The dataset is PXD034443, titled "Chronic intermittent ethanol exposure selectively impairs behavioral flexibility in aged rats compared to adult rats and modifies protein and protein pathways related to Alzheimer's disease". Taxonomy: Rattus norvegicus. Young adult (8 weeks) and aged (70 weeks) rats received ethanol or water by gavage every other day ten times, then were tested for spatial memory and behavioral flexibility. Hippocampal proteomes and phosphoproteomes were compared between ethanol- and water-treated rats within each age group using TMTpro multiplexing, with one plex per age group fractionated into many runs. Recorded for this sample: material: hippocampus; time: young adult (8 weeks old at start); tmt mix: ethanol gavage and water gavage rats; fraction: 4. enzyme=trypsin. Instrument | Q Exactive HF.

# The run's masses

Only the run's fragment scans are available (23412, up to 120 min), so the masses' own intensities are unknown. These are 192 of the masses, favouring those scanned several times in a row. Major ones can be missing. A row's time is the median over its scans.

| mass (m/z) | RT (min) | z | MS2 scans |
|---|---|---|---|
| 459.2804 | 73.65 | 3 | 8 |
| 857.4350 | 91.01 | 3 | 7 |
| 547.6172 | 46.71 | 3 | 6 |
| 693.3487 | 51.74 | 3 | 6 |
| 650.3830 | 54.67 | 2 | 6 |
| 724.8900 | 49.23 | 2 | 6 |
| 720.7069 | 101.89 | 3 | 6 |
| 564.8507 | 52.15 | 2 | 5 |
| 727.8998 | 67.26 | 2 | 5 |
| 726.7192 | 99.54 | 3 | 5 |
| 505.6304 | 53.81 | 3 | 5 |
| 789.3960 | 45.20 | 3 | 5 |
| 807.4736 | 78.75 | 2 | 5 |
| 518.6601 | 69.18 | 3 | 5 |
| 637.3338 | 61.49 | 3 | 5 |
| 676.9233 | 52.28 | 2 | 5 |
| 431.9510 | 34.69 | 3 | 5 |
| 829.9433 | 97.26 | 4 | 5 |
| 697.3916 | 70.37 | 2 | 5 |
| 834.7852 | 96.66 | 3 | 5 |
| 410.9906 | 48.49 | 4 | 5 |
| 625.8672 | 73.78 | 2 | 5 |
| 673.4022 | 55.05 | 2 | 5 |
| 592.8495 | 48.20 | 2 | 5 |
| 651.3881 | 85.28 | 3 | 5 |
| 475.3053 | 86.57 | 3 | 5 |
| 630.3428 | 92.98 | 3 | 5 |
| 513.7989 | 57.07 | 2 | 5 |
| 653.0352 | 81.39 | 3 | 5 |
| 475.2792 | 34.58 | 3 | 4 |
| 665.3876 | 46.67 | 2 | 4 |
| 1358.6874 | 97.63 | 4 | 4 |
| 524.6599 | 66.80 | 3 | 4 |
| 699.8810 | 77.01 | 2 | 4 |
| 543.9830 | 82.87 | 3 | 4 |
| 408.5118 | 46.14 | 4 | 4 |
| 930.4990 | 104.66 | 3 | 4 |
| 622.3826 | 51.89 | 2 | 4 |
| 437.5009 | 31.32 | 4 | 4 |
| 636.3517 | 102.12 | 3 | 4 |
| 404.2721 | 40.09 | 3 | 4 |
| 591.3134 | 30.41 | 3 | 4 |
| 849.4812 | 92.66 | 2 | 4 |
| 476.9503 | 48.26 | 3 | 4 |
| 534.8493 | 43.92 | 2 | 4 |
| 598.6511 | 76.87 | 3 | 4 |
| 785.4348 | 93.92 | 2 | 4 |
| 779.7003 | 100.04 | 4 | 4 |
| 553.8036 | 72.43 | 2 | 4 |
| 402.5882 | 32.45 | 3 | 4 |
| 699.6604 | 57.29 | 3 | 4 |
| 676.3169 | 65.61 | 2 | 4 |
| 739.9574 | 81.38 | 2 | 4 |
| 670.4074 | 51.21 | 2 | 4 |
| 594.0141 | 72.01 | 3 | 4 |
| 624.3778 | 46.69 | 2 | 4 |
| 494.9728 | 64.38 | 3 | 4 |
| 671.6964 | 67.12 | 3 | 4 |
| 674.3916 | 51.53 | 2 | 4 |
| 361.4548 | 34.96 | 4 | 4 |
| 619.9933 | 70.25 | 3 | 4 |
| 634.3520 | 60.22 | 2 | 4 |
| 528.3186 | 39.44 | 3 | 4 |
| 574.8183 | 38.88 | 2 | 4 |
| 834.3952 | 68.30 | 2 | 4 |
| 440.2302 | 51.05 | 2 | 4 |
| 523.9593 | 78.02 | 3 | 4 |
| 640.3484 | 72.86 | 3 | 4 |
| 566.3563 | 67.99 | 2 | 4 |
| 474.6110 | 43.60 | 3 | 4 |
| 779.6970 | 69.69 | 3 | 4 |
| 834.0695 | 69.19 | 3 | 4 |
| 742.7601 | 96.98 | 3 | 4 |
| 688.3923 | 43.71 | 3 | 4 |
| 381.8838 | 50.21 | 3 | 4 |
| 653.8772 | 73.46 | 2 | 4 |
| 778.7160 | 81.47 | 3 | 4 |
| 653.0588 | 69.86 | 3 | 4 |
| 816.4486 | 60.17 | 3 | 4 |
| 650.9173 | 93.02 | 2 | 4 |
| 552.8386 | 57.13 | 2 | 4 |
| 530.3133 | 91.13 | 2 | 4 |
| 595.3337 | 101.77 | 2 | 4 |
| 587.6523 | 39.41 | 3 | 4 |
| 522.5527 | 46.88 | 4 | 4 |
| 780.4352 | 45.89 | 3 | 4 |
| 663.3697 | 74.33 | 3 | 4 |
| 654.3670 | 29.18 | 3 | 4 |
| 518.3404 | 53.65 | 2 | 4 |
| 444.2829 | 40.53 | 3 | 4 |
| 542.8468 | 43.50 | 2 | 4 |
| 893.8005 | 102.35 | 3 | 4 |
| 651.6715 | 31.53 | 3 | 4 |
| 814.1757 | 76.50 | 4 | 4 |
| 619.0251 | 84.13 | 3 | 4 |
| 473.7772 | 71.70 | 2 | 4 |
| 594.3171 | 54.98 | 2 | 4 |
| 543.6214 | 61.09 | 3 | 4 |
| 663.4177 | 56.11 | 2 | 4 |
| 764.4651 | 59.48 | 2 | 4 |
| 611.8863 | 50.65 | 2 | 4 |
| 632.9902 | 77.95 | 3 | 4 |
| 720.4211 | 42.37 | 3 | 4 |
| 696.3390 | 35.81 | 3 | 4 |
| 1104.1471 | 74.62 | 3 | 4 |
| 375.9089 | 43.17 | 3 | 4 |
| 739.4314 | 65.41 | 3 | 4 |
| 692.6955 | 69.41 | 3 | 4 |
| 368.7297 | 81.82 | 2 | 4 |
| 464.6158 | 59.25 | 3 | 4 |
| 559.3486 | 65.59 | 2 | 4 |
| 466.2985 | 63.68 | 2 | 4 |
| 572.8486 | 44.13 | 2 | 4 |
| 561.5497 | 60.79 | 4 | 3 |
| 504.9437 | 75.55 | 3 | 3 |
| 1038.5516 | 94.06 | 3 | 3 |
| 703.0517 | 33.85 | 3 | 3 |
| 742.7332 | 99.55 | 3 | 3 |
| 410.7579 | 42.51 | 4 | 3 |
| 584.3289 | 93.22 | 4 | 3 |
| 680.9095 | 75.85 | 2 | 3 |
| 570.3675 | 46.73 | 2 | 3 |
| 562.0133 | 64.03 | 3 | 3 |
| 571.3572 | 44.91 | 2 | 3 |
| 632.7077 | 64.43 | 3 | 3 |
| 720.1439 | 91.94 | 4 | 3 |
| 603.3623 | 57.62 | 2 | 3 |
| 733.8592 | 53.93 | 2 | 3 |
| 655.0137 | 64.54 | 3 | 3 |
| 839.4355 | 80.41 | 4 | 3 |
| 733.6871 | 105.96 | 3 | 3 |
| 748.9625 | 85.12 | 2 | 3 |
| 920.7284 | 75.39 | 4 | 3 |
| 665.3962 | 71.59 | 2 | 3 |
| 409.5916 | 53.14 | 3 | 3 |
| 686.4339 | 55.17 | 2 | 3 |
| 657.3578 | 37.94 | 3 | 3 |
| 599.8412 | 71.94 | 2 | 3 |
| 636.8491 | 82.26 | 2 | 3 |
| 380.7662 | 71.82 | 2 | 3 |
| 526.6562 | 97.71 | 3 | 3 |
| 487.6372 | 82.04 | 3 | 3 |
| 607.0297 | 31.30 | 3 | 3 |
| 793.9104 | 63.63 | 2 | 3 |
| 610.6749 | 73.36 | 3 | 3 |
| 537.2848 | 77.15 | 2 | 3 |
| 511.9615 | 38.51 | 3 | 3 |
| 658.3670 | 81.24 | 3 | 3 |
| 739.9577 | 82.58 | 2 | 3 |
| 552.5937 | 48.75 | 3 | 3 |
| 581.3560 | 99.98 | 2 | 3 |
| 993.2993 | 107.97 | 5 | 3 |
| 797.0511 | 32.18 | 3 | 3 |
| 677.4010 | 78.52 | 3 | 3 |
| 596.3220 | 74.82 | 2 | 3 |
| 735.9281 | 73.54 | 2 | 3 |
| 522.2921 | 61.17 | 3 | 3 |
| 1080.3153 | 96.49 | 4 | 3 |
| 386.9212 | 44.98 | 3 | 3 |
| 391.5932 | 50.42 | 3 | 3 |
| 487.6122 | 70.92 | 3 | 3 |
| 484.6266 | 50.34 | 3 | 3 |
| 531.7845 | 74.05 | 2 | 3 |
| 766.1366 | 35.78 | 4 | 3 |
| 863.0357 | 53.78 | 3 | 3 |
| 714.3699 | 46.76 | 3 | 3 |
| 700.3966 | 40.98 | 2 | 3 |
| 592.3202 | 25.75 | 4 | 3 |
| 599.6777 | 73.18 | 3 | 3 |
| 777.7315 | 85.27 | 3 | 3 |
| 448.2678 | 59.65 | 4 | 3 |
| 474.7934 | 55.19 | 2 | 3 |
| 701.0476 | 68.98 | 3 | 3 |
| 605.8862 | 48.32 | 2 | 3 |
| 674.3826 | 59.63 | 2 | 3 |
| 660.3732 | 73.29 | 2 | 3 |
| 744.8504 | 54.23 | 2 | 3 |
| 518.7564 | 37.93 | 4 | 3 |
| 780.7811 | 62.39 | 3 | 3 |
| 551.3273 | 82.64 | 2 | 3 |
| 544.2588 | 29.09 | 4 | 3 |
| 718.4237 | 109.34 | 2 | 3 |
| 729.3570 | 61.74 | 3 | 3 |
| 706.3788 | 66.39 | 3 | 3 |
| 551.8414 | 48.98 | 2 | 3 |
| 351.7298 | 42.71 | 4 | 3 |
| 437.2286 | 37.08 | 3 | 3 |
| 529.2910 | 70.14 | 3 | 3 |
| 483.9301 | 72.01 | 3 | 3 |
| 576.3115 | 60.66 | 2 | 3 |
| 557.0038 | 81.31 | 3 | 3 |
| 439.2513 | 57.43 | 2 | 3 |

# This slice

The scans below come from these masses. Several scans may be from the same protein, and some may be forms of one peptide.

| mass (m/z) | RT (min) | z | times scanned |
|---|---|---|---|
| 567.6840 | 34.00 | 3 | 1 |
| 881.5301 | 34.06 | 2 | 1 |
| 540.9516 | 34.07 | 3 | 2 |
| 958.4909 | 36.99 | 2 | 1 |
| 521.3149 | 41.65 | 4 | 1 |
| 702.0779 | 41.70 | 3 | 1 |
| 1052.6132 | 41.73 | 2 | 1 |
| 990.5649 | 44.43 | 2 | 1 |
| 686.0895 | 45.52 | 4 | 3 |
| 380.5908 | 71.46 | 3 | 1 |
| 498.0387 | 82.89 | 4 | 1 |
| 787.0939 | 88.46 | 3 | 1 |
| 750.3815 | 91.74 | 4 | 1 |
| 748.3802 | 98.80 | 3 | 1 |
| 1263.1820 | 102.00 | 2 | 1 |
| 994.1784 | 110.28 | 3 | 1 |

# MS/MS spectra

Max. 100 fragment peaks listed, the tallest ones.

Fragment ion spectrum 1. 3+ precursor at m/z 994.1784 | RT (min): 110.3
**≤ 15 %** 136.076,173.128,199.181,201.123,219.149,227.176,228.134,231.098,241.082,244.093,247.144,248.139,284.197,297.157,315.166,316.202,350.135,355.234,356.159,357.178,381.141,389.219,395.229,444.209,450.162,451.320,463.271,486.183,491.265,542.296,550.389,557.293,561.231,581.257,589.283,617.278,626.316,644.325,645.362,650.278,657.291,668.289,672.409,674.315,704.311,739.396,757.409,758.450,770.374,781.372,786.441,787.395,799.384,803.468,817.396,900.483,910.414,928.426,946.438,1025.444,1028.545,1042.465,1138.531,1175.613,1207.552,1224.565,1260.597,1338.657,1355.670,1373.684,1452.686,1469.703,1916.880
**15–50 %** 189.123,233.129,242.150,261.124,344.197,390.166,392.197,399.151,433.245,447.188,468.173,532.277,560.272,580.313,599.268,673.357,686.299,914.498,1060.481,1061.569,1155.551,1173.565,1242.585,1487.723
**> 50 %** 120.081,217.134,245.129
What each peak is:
- 189.123: y2
- 433.245: y4
- 580.313: y5
- 617.278: b6
- 704.311: b7
- 817.396: b8
- 946.438: b9
- 1060.481: b10
- 1173.565: b11
- 1260.597: b12
- 1373.684: b13
- 1487.723: b14
- 241.082: b2-H2O
- 399.151: b4-H2O
- 486.183: b5-H2O
- 599.268: b6-H2O
- 686.299: b7-H2O
- 799.384: b8-H2O
- 928.426: b9-H2O
- 1042.465: b10-H2O
- 1155.551: b11-H2O
- 1242.585: b12-H2O
- 1355.670: b13-H2O
- 1469.703: b14-H2O
- 1916.880: b18-NH3
- 231.098: a2
- 589.283: a6
- 284.197: int GLL
- 297.157: int NLS-H2O
- 315.166: int NLS
- 344.197: int PFV
- 350.135: int YEG
- 355.234: int LLQ
- 357.178: int LEN
- 389.219: int LQF
- 390.166: int PYE
- 392.197: int FPF
- 444.209: int SLEN
- 447.188: int PYEG
- 491.265: int FPFV
- 560.272: int PYEGL
- 673.357: int PYEGLL
- 120.081: immonium F
- 136.076: immonium Y
Likeliest peptide: EEGTSLSLENLSLNPYEGLLLQFPFVA
ID confidence: good, 90%

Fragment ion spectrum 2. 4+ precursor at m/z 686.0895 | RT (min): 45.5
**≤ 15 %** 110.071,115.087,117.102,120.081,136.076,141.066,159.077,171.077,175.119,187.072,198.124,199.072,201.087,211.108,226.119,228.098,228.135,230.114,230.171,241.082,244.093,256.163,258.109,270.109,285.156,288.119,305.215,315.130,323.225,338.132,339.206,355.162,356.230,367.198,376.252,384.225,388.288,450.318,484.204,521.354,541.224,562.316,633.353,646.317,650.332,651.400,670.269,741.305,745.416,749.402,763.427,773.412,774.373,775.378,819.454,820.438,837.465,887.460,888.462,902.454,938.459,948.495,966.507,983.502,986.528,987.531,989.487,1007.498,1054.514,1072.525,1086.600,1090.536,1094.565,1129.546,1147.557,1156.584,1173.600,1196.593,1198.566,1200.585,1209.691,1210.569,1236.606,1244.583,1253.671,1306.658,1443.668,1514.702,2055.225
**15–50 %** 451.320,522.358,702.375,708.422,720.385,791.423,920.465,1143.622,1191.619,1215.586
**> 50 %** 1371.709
What each peak is:
- 451.320: y1
- 522.358: y2
- 651.400: y3
- 708.422: y4
- 837.465: y5
- 966.507: y6
- 1094.565: y7
- 1191.619: y8
- 376.252: b1
- 562.316: b3
- 633.353: b4
- 720.385: b5
- 791.423: b6
- 920.465: b7
- 1007.498: b8
- 1236.606: b11
- 819.454: y5-H2O
- 820.438: y5-NH3
- 948.495: y6-H2O
- 1173.600: y8-H2O
- 702.375: b5-H2O
- 773.412: b6-H2O
- 902.454: b7-H2O
- 989.487: b8-H2O
- 1147.557: b10-H2O
- 763.427: a6
- 141.066: int AS-H2O
- 159.077: int AS
- 187.072: int GE
- 198.124: int PQ-CO
- 201.087: int EA
- 226.119: int PQ
- 230.114: int ASA
- 244.093: int ADG
- 258.109: int QE
- 270.109: int EAS-H2O
- 288.119: int EAS
- 315.130: int GAAD
- 355.162: int PQE
- 484.204: int PQEE
- 541.224: int PQEEG
- 670.269: int PQEEGE
- 305.215: intact tag
Likeliest peptide: (+304.21)-AGEASAESTGAADGAPQEEGEAK(+304.21)
ID confidence: firm, 99%

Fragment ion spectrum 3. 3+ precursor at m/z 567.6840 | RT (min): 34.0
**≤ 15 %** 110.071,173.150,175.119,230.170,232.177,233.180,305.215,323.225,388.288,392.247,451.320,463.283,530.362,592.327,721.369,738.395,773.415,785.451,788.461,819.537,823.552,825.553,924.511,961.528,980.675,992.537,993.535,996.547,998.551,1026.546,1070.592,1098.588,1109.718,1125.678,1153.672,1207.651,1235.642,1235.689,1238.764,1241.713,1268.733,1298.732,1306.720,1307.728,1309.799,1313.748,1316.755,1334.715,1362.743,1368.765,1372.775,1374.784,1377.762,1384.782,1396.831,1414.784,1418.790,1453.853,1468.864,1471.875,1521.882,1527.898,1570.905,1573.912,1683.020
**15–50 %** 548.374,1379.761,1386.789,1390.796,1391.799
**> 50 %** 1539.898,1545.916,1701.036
What each peak is:
- 451.320: y1
- 548.374: y2
- 980.675: y3
- 1109.718: y4
- 1238.764: y5
- 1309.799: y6
- 392.247: b1
- 463.283: b2
- 592.327: b3
- 721.369: b4
- 1153.672: b5
- 530.362: y2-H2O
- 1125.678: a5
- 1701.036: precursor
- 305.215: intact tag
Likeliest peptide: (+304.21)-SAEEK(+304.21)PK(+304.21)
ID confidence: good, 90%

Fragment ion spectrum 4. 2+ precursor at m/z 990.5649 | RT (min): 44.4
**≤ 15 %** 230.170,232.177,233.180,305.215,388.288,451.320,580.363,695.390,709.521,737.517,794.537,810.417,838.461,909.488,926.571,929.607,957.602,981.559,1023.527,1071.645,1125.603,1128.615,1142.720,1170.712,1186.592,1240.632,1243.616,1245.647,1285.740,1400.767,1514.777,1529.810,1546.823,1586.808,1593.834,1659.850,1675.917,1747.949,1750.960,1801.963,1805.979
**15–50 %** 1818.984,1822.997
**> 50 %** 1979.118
What each peak is:
- 451.320: y1
- 580.363: y2
- 695.390: y3
- 810.417: y4
- 909.488: y5
- 1023.527: y6
- 1186.592: y7
- 1243.616: y8
- 737.517: b1
- 794.537: b2
- 957.602: b3
- 1071.645: b4
- 1170.712: b5
- 1285.740: b6
- 1400.767: b7
- 1529.810: b8
- 709.521: a1
- 929.607: a3
- 1142.720: a5
- 981.559: precursor-H2O^2+
- 305.215: intact tag
Likeliest peptide: (+304.21)-K(+304.21)GYNVN(+0.98)DEK(+304.21)
ID confidence: firm, 99%

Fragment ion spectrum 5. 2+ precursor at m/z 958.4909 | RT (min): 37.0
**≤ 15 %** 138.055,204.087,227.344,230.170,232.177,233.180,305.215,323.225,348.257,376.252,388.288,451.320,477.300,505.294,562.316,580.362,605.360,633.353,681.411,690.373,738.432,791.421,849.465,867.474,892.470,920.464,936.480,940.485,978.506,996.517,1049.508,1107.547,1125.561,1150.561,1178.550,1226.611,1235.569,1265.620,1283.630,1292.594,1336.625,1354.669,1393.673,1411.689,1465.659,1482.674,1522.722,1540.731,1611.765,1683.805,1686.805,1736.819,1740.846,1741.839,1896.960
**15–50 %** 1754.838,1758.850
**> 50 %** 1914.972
What each peak is:
- 451.320: y1
- 580.362: y2
- 681.411: y3
- 738.432: y4
- 867.474: y5
- 996.517: y6
- 1125.561: y7
- 1226.611: y8
- 1283.630: y9
- 1354.669: y10
- 1411.689: y11
- 1540.731: y12
- 376.252: b1
- 505.294: b2
- 562.316: b3
- 633.353: b4
- 690.373: b5
- 791.421: b6
- 920.464: b7
- 1049.508: b8
- 1178.550: b9
- 1235.569: b10
- 1336.625: b11
- 1465.659: b12
- 849.465: y5-H2O
- 978.506: y6-H2O
- 1107.547: y7-H2O
- 1265.620: y9-H2O
- 1393.673: y11-H2O
- 1522.722: y12-H2O
- 348.257: a1
- 477.300: a2
- 605.360: a4
- 892.470: a7
- 1150.561: a9
- 305.215: intact tag
Likeliest peptide: (+304.21)-AEGAGTEEEGTQ(+0.98)K(+304.21)
ID confidence: firm, 99%

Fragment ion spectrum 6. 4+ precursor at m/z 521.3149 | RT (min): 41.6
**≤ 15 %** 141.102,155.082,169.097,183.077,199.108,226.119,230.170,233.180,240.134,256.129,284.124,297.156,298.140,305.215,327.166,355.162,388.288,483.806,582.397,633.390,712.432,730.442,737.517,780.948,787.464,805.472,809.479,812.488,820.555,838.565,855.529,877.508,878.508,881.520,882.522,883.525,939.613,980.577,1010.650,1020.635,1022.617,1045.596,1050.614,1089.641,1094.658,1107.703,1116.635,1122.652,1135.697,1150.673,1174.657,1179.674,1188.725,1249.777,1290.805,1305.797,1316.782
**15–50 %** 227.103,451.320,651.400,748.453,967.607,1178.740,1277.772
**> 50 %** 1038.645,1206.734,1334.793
What each peak is:
- 451.320: y1
- 651.400: y3
- 748.453: y4
- 805.472: y5
- 737.517: b1
- 838.565: b2
- 967.607: b3
- 1038.645: b4
- 1135.697: b5
- 1206.734: b6
- 1277.772: b7
- 1334.793: b8
- 780.948: b10^2+
- 633.390: y3-H2O
- 730.442: y4-H2O
- 787.464: y5-H2O
- 820.555: b2-H2O
- 1020.635: b4-H2O
- 1188.725: b6-H2O
- 1316.782: b8-H2O
- 939.613: a3
- 1010.650: a4
- 1107.703: a5
- 1178.740: a6
- 1249.777: a7
- 141.102: int AP-CO
- 155.082: int GP
- 169.097: int AP
- 199.108: int PE-CO
- 226.119: int AGP
- 227.103: int PE
- 240.134: int APA
- 284.124: int GPE
- 297.156: int PAAG
- 298.140: int EAP
- 355.162: int AGPE
- 305.215: intact tag
Likeliest peptide: (+304.21)-K(+304.21)TEAPAAGPEAK(+304.21)
ID confidence: firm, 99%

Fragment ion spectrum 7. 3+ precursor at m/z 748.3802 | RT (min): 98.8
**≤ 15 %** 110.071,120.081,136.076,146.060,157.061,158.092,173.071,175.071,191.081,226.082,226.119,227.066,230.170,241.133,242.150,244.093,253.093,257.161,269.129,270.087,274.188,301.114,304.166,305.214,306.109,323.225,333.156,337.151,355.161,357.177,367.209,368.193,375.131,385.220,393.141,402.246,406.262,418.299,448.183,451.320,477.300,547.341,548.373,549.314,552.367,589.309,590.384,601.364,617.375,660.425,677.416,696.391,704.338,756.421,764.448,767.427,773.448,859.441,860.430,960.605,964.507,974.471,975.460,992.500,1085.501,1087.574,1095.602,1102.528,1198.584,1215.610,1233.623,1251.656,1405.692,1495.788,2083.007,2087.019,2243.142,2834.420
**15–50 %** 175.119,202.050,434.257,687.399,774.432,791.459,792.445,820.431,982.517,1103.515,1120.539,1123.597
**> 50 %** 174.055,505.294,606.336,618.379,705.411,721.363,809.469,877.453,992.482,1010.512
What each peak is:
- 175.119: y1
- 274.188: y2
- 402.246: y3
- 549.314: y4
- 606.336: y5
- 721.363: y6
- 820.431: y7
- 877.453: y8
- 992.482: y9
- 1120.539: y10
- 1233.623: y11
- 434.257: b1
- 505.294: b2
- 618.379: b3
- 705.411: b4
- 792.445: b5
- 1010.512: b6
- 1123.597: b7
- 1251.656: b8
- 158.092: y1-NH3
- 257.161: y2-NH3
- 385.220: y3-NH3
- 589.309: y5-NH3
- 704.338: y6-NH3
- 859.441: y8-H2O
- 860.430: y8-NH3
- 974.471: y9-H2O
- 975.460: y9-NH3
- 1102.528: y10-H2O
- 1103.515: y10-NH3
- 1215.610: y11-H2O
- 687.399: b4-H2O
- 774.432: b5-H2O
- 992.500: b6-H2O
- 1405.692: b10-H2O
- 406.262: a1
- 477.300: a2
- 590.384: a3
- 677.416: a4
- 764.448: a5
- 982.517: a6
- 1095.602: a7
- 157.061: int SS-H2O
- 175.071: int SS
- 242.150: int LQ
- 244.093: int QD
- 301.114: int QDG
- 306.109: int SW(+31.99)
- 333.156: int GFQ
- 357.177: int LQD
- 375.131: int SSW(+31.99)-H2O
- 393.141: int SSW(+31.99)
- 448.183: int DGFQ
- 120.081: immonium F
- 305.214: intact tag
Likeliest peptide: (+304.21)-EALSSW(+31.99)LQDGVDGFQVR
ID confidence: good, 90%

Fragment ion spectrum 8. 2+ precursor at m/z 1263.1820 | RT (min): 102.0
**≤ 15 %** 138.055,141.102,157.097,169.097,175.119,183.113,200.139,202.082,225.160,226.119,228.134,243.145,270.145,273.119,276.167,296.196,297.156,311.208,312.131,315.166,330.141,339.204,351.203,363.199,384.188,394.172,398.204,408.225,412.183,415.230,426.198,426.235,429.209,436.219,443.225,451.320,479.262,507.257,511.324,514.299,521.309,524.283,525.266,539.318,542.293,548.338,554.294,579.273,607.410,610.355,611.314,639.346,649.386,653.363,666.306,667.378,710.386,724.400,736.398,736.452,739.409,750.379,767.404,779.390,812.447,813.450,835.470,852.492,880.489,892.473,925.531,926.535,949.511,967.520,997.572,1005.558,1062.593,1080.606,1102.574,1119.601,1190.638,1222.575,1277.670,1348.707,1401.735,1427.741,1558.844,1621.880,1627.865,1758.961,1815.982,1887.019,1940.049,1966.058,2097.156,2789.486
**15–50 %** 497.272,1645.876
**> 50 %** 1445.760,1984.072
What each peak is:
- 175.119: y1
- 276.167: y2
- 363.199: y3
- 579.273: y5
- 666.306: y6
- 779.390: y7
- 892.473: y8
- 1005.558: y9
- 1119.601: y10
- 1190.638: y11
- 1277.670: y12
- 1348.707: y13
- 1445.760: y14
- 1558.844: y15
- 1645.876: y16
- 1758.961: y17
- 1815.982: y18
- 1887.019: y19
- 1984.072: y20
- 2097.156: y21
- 157.097: b2
- 228.134: b3
- 315.166: b4
- 429.209: b5
- 542.293: b6
- 639.346: b7
- 710.386: b8
- 767.404: b9
- 880.489: b10
- 967.520: b11
- 1080.606: b12
- 1102.574: y10-NH3
- 1427.741: y14-H2O
- 1627.865: y16-H2O
- 1966.058: y20-H2O
- 297.156: b4-H2O
- 412.183: b5-NH3
- 524.283: b6-H2O
- 525.266: b6-NH3
- 750.379: b9-NH3
- 949.511: b11-H2O
- 1062.593: b12-H2O
- 200.139: a3
- 514.299: a6
- 739.409: a9
- 852.492: a10
- 141.102: int PA-CO
- 169.097: int PA
- 202.082: int SN
- 226.119: int PAG
- 273.119: int ASN
- 330.141: int GASN
- 339.204: int LPAG
- 426.235: int PAGIS
- 539.318: int PAGISL
- 554.294: int PASANL
Likeliest peptide: VGASNLPAGISLPASANLLLSTDSTR
ID confidence: firm, 99%

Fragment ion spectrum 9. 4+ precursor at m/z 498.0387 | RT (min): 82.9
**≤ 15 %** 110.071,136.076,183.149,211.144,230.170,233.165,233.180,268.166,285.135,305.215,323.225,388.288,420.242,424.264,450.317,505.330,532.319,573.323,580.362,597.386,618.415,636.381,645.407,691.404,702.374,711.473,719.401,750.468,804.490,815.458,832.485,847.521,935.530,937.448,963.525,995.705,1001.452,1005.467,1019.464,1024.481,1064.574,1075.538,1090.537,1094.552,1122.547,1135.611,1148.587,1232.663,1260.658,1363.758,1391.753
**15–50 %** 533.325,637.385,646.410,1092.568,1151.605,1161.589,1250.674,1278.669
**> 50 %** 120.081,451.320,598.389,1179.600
What each peak is:
- 451.320: y1
- 598.389: y2
- 711.473: y3
- 719.401: b3
- 832.485: b4
- 963.525: b5
- 1092.568: b6
- 1179.600: b7
- 1278.669: b8
- 1391.753: b9
- 702.374: b3-NH3
- 815.458: b4-NH3
- 1075.538: b6-NH3
- 1161.589: b7-H2O
- 1260.658: b8-H2O
- 691.404: a3
- 804.490: a4
- 935.530: a5
- 1064.574: a6
- 1151.605: a7
- 1250.674: a8
- 1363.758: a9
- 120.081: immonium F
- 305.215: intact tag
Likeliest peptide: (+304.21)-REEIMESVLFK(+304.21)
ID confidence: firm, 99%

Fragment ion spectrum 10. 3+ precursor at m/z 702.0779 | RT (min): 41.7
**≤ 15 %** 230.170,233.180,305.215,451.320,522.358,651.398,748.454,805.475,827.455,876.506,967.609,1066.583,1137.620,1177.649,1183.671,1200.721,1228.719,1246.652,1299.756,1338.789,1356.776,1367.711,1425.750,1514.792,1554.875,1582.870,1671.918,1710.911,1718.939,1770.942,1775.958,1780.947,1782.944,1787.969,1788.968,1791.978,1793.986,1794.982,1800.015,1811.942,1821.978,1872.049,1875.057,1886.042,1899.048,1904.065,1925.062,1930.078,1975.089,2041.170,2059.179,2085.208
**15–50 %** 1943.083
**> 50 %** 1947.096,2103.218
What each peak is: nothing assigned
Likeliest peptide: no confident match

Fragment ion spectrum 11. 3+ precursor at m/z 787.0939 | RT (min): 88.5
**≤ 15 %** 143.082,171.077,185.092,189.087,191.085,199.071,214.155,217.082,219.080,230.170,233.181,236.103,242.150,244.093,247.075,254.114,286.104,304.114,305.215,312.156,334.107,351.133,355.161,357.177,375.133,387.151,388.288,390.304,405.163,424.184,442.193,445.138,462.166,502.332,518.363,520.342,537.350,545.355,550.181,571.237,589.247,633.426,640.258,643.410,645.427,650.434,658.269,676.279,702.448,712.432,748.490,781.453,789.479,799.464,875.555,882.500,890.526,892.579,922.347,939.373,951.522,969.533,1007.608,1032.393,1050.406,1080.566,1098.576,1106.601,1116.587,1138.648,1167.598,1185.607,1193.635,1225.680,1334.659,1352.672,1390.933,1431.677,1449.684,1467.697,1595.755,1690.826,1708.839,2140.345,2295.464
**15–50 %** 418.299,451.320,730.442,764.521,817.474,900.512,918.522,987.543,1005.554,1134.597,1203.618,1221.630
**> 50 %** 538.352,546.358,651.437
What each peak is:
- 451.320: y1
- 538.352: y2
- 651.437: y3
- 764.521: y4
- 892.579: y5
- 1007.608: y6
- 1138.648: y7
- 1225.680: y8
- 418.299: b1
- 546.358: b2
- 643.410: b3
- 730.442: b4
- 817.474: b5
- 918.522: b6
- 1005.554: b7
- 1134.597: b8
- 1221.630: b9
- 1352.672: b10
- 1467.697: b11
- 1595.755: b12
- 1708.839: b13
- 520.342: y2-H2O
- 633.426: y3-H2O
- 875.555: y5-NH3
- 712.432: b4-H2O
- 799.464: b5-H2O
- 900.512: b6-H2O
- 987.543: b7-H2O
- 1116.587: b8-H2O
- 1203.618: b9-H2O
- 1334.659: b10-H2O
- 1449.684: b11-H2O
- 1690.826: b13-H2O
- 390.304: a1
- 518.363: a2
- 702.448: a4
- 789.479: a5
- 890.526: a6
- 1106.601: a8
- 1193.635: a9
- 171.077: int ST-H2O
- 185.092: int PS
- 189.087: int ST
- 191.085: int SM-CO
- 199.071: int SE-H2O
- 214.155: int QL-CO
- 217.082: int SE
- 219.080: int SM
- 242.150: int QL
- 244.093: int DQ
- 247.075: int MD
- 286.104: int SES-H2O
- 304.114: int SES
- 334.107: int SMD
- 357.177: int DQL
- 375.133: int MDQ
- 405.163: int STSE
- 462.166: int SMDQ
- 589.247: int PSSTSE
- 305.215: intact tag
Likeliest peptide: (+304.21)-LQPSSTSESMDQLLSK(+304.21)
ID confidence: firm, 99%

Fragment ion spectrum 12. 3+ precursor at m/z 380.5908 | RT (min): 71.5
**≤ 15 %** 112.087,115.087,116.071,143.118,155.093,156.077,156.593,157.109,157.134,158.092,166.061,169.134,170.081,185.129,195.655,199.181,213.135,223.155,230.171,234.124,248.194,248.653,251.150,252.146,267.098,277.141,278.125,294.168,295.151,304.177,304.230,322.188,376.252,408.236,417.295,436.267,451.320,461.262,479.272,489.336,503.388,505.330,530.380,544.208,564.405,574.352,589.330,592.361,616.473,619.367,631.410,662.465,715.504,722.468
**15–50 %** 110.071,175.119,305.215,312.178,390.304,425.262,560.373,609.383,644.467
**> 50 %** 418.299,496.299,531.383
What each peak is:
- 175.119: y1
- 312.178: y2
- 156.593: y2^2+
- 425.262: y3
- 213.135: y3^2+
- 496.299: y4
- 248.653: y4^2+
- 609.383: y5
- 722.468: y6
- 418.299: b1
- 531.383: b2
- 644.467: b3
- 715.504: b4
- 157.109: y1-H2O
- 158.092: y1-NH3
- 294.168: y2-H2O
- 295.151: y2-NH3
- 408.236: y3-NH3
- 479.272: y4-NH3
- 592.361: y5-NH3
- 390.304: a1
- 503.388: a2
- 616.473: a3
- 157.134: int LA-CO
- 185.129: int LA
- 223.155: int LH-CO
- 251.150: int LH
- 322.188: int ALH
- 110.071: immonium H
- 112.087: immonium R-NH3
- 305.215: intact tag
Likeliest peptide: (+304.21)-LLLALHR
ID confidence: firm, 99%

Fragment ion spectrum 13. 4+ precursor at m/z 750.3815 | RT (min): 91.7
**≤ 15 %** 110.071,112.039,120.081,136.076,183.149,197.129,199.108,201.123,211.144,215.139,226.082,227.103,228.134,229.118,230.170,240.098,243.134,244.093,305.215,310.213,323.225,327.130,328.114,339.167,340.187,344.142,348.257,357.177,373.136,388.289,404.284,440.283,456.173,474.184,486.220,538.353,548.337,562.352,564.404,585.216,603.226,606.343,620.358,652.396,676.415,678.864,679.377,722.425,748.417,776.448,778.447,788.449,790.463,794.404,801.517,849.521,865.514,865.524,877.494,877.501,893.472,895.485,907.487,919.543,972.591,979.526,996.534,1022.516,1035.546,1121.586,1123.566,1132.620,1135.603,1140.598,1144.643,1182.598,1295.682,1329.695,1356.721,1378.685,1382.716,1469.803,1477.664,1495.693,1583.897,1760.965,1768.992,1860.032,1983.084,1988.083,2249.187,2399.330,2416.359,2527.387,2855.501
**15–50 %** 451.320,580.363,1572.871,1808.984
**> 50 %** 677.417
What each peak is:
- 451.320: y1
- 580.363: y2
- 677.417: y3
- 919.543: y5
- 373.136: b3
- 474.184: b4
- 603.226: b5
- 1495.693: b10
- 562.352: y2-H2O
- 788.449: y4-H2O
- 1140.598: y14-NH3^2+
- 240.098: b2-H2O
- 456.173: b4-H2O
- 585.216: b5-H2O
- 339.167: int ELN-H2O
- 340.187: int LEP
- 357.177: int ELN
- 486.220: int ELNE
- 679.377: int DMK(+304.21)
- 776.448: int K(+304.21)DVE
- 778.447: int VDMK(+304.21)
- 794.404: int DMK(+304.21)D
- 305.215: intact tag
Likeliest peptide: (+42.01)-SQDTEVDMK(+304.21)DVELNELEPEK(+304.21)
ID confidence: good, 90%

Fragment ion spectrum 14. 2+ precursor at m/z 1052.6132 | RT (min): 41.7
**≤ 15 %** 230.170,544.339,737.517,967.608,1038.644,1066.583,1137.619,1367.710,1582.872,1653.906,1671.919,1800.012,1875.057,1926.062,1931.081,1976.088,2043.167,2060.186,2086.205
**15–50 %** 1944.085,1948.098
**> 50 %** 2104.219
What each peak is:
- 1066.583: y8
- 1137.619: y9
- 1367.710: y11
- 737.517: b1
- 967.608: b3
- 1038.644: b4
- 1582.872: b10
- 1653.906: b11
- 2104.219: precursor
Likeliest peptide: (+304.21)-K(+304.21)TEAPAAGPEAK(+304.21) with a sodium ion in place of a proton (+21.982 Da); the site is not settled
ID confidence: tentative, 40%

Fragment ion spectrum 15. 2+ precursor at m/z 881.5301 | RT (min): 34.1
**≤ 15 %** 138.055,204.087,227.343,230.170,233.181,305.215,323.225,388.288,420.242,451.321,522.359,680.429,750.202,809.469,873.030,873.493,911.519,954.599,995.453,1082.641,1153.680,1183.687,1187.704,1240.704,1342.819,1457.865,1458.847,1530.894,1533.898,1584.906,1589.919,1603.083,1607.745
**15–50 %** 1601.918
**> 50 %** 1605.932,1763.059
What each peak is:
- 451.321: y1
- 522.359: y2
- 680.429: y4
- 809.469: y5
- 1342.819: y7
- 420.242: b1
- 1082.641: b4
- 1153.680: b5
- 1240.704: b6
- 305.215: intact tag
Likeliest peptide: (+304.21)-DK(+304.21)TEASAK(+304.21)
ID confidence: good, 90%

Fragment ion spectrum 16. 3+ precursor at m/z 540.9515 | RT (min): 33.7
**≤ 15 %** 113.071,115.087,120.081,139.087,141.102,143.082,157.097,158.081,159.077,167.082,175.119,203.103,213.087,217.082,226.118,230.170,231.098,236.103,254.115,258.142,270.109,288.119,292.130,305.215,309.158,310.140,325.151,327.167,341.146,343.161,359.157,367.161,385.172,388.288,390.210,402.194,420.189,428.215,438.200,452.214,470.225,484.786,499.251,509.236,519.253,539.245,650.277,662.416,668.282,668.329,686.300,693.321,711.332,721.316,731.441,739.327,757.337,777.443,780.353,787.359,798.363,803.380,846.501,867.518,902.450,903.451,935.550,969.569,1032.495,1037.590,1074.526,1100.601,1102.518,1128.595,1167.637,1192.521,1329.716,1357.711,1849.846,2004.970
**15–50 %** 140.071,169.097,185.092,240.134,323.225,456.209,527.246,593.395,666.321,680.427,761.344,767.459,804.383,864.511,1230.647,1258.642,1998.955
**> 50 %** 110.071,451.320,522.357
What each peak is:
- 451.320: y1
- 522.357: y2
- 593.395: y3
- 680.427: y4
- 767.459: y5
- 864.511: y6
- 935.550: y7
- 231.098: b2
- 470.225: b5
- 686.300: b7
- 757.337: b8
- 662.416: y4-H2O
- 846.501: y6-H2O
- 213.087: b2-H2O
- 310.140: b3-H2O
- 452.214: b5-H2O
- 539.245: b6-H2O
- 739.327: b8-H2O
- 203.103: a2
- 240.134: int PAA
- 270.109: int ASE-H2O
- 288.119: int ASE
- 327.167: int PAAS
- 343.161: int APSS
- 359.157: int AASE
- 385.172: int SEAP
- 456.209: int PAASE
- 527.246: int PAASEA
- 305.215: intact tag
Likeliest peptide: ETPAASEAPSSAAK(+304.21)
ID confidence: firm, 99%

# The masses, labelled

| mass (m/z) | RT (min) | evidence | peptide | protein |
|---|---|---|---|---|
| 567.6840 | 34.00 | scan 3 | (+304.21)-SAEEK(+304.21)PK(+304.21) | Basp1 |
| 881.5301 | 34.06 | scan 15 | (+304.21)-DK(+304.21)TEASAK(+304.21) | Atxn2 |
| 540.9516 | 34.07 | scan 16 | ETPAASEAPSSAAK(+304.21) | Basp1 |
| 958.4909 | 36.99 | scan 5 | (+304.21)-AEGAGTEEEGTQ(+0.98)K(+304.21) | Basp1 |
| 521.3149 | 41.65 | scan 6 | (+304.21)-K(+304.21)TEAPAAGPEAK(+304.21) | Basp1 |
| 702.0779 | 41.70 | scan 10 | no label | - |
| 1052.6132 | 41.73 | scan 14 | (+304.21)-K(+304.21)TEAPAAGPEAK(+304.21), carrying a sodium ion in place of a proton (+21.982 Da) at an undetermined site (only a guess) | Basp1, if the peptide is right |
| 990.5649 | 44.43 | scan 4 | (+304.21)-K(+304.21)GYNVN(+0.98)DEK(+304.21) | Basp1 |
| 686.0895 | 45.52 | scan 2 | (+304.21)-AGEASAESTGAADGAPQEEGEAK(+304.21) | Basp1 |
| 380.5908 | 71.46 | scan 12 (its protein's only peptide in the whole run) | (+304.21)-LLLALHR | Disp2 (rests on one peptide) |
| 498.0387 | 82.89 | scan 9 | (+304.21)-REEIMESVLFK(+304.21) | Atxn2 |
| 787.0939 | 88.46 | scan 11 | (+304.21)-LQPSSTSESMDQLLSK(+304.21) | Atxn2 |
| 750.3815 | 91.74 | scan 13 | (+42.01)-SQDTEVDMK(+304.21)DVELNELEPEK(+304.21) | Slc3a2 |
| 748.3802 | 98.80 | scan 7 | (+304.21)-EALSSW(+31.99)LQDGVDGFQVR | Slc3a2 |
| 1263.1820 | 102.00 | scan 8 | VGASNLPAGISLPASANLLLSTDSTR | Slc3a2 |
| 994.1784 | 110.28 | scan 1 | EEGTSLSLENLSLNPYEGLLLQFPFVA | Slc3a2 |

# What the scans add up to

- Scans 1, 7, 8 and 13: 4 peptides of Amino acid transporter heavy chain SLC3A2 (Slc3a2, Q794F9). These scans cover residues 2-21, 226-242, 472-497 and 501-527 of its 527 residues.
- Scans 2, 3, 4, 5, 6 and 16: 6 peptides of Brain acid soluble protein 1 (Basp1, Q05175). These scans cover residues 10-18, 26-38, 54-60, 123-157 and 179-192 of its 220 residues. Scan 14 may belong here too.
- Scans 9, 11 and 15: 3 peptides of Ataxin 2 (Atxn2, A0A8I5ZRB2). These scans cover residues 422-432, 907-922 and 935-942 of its 1417 residues.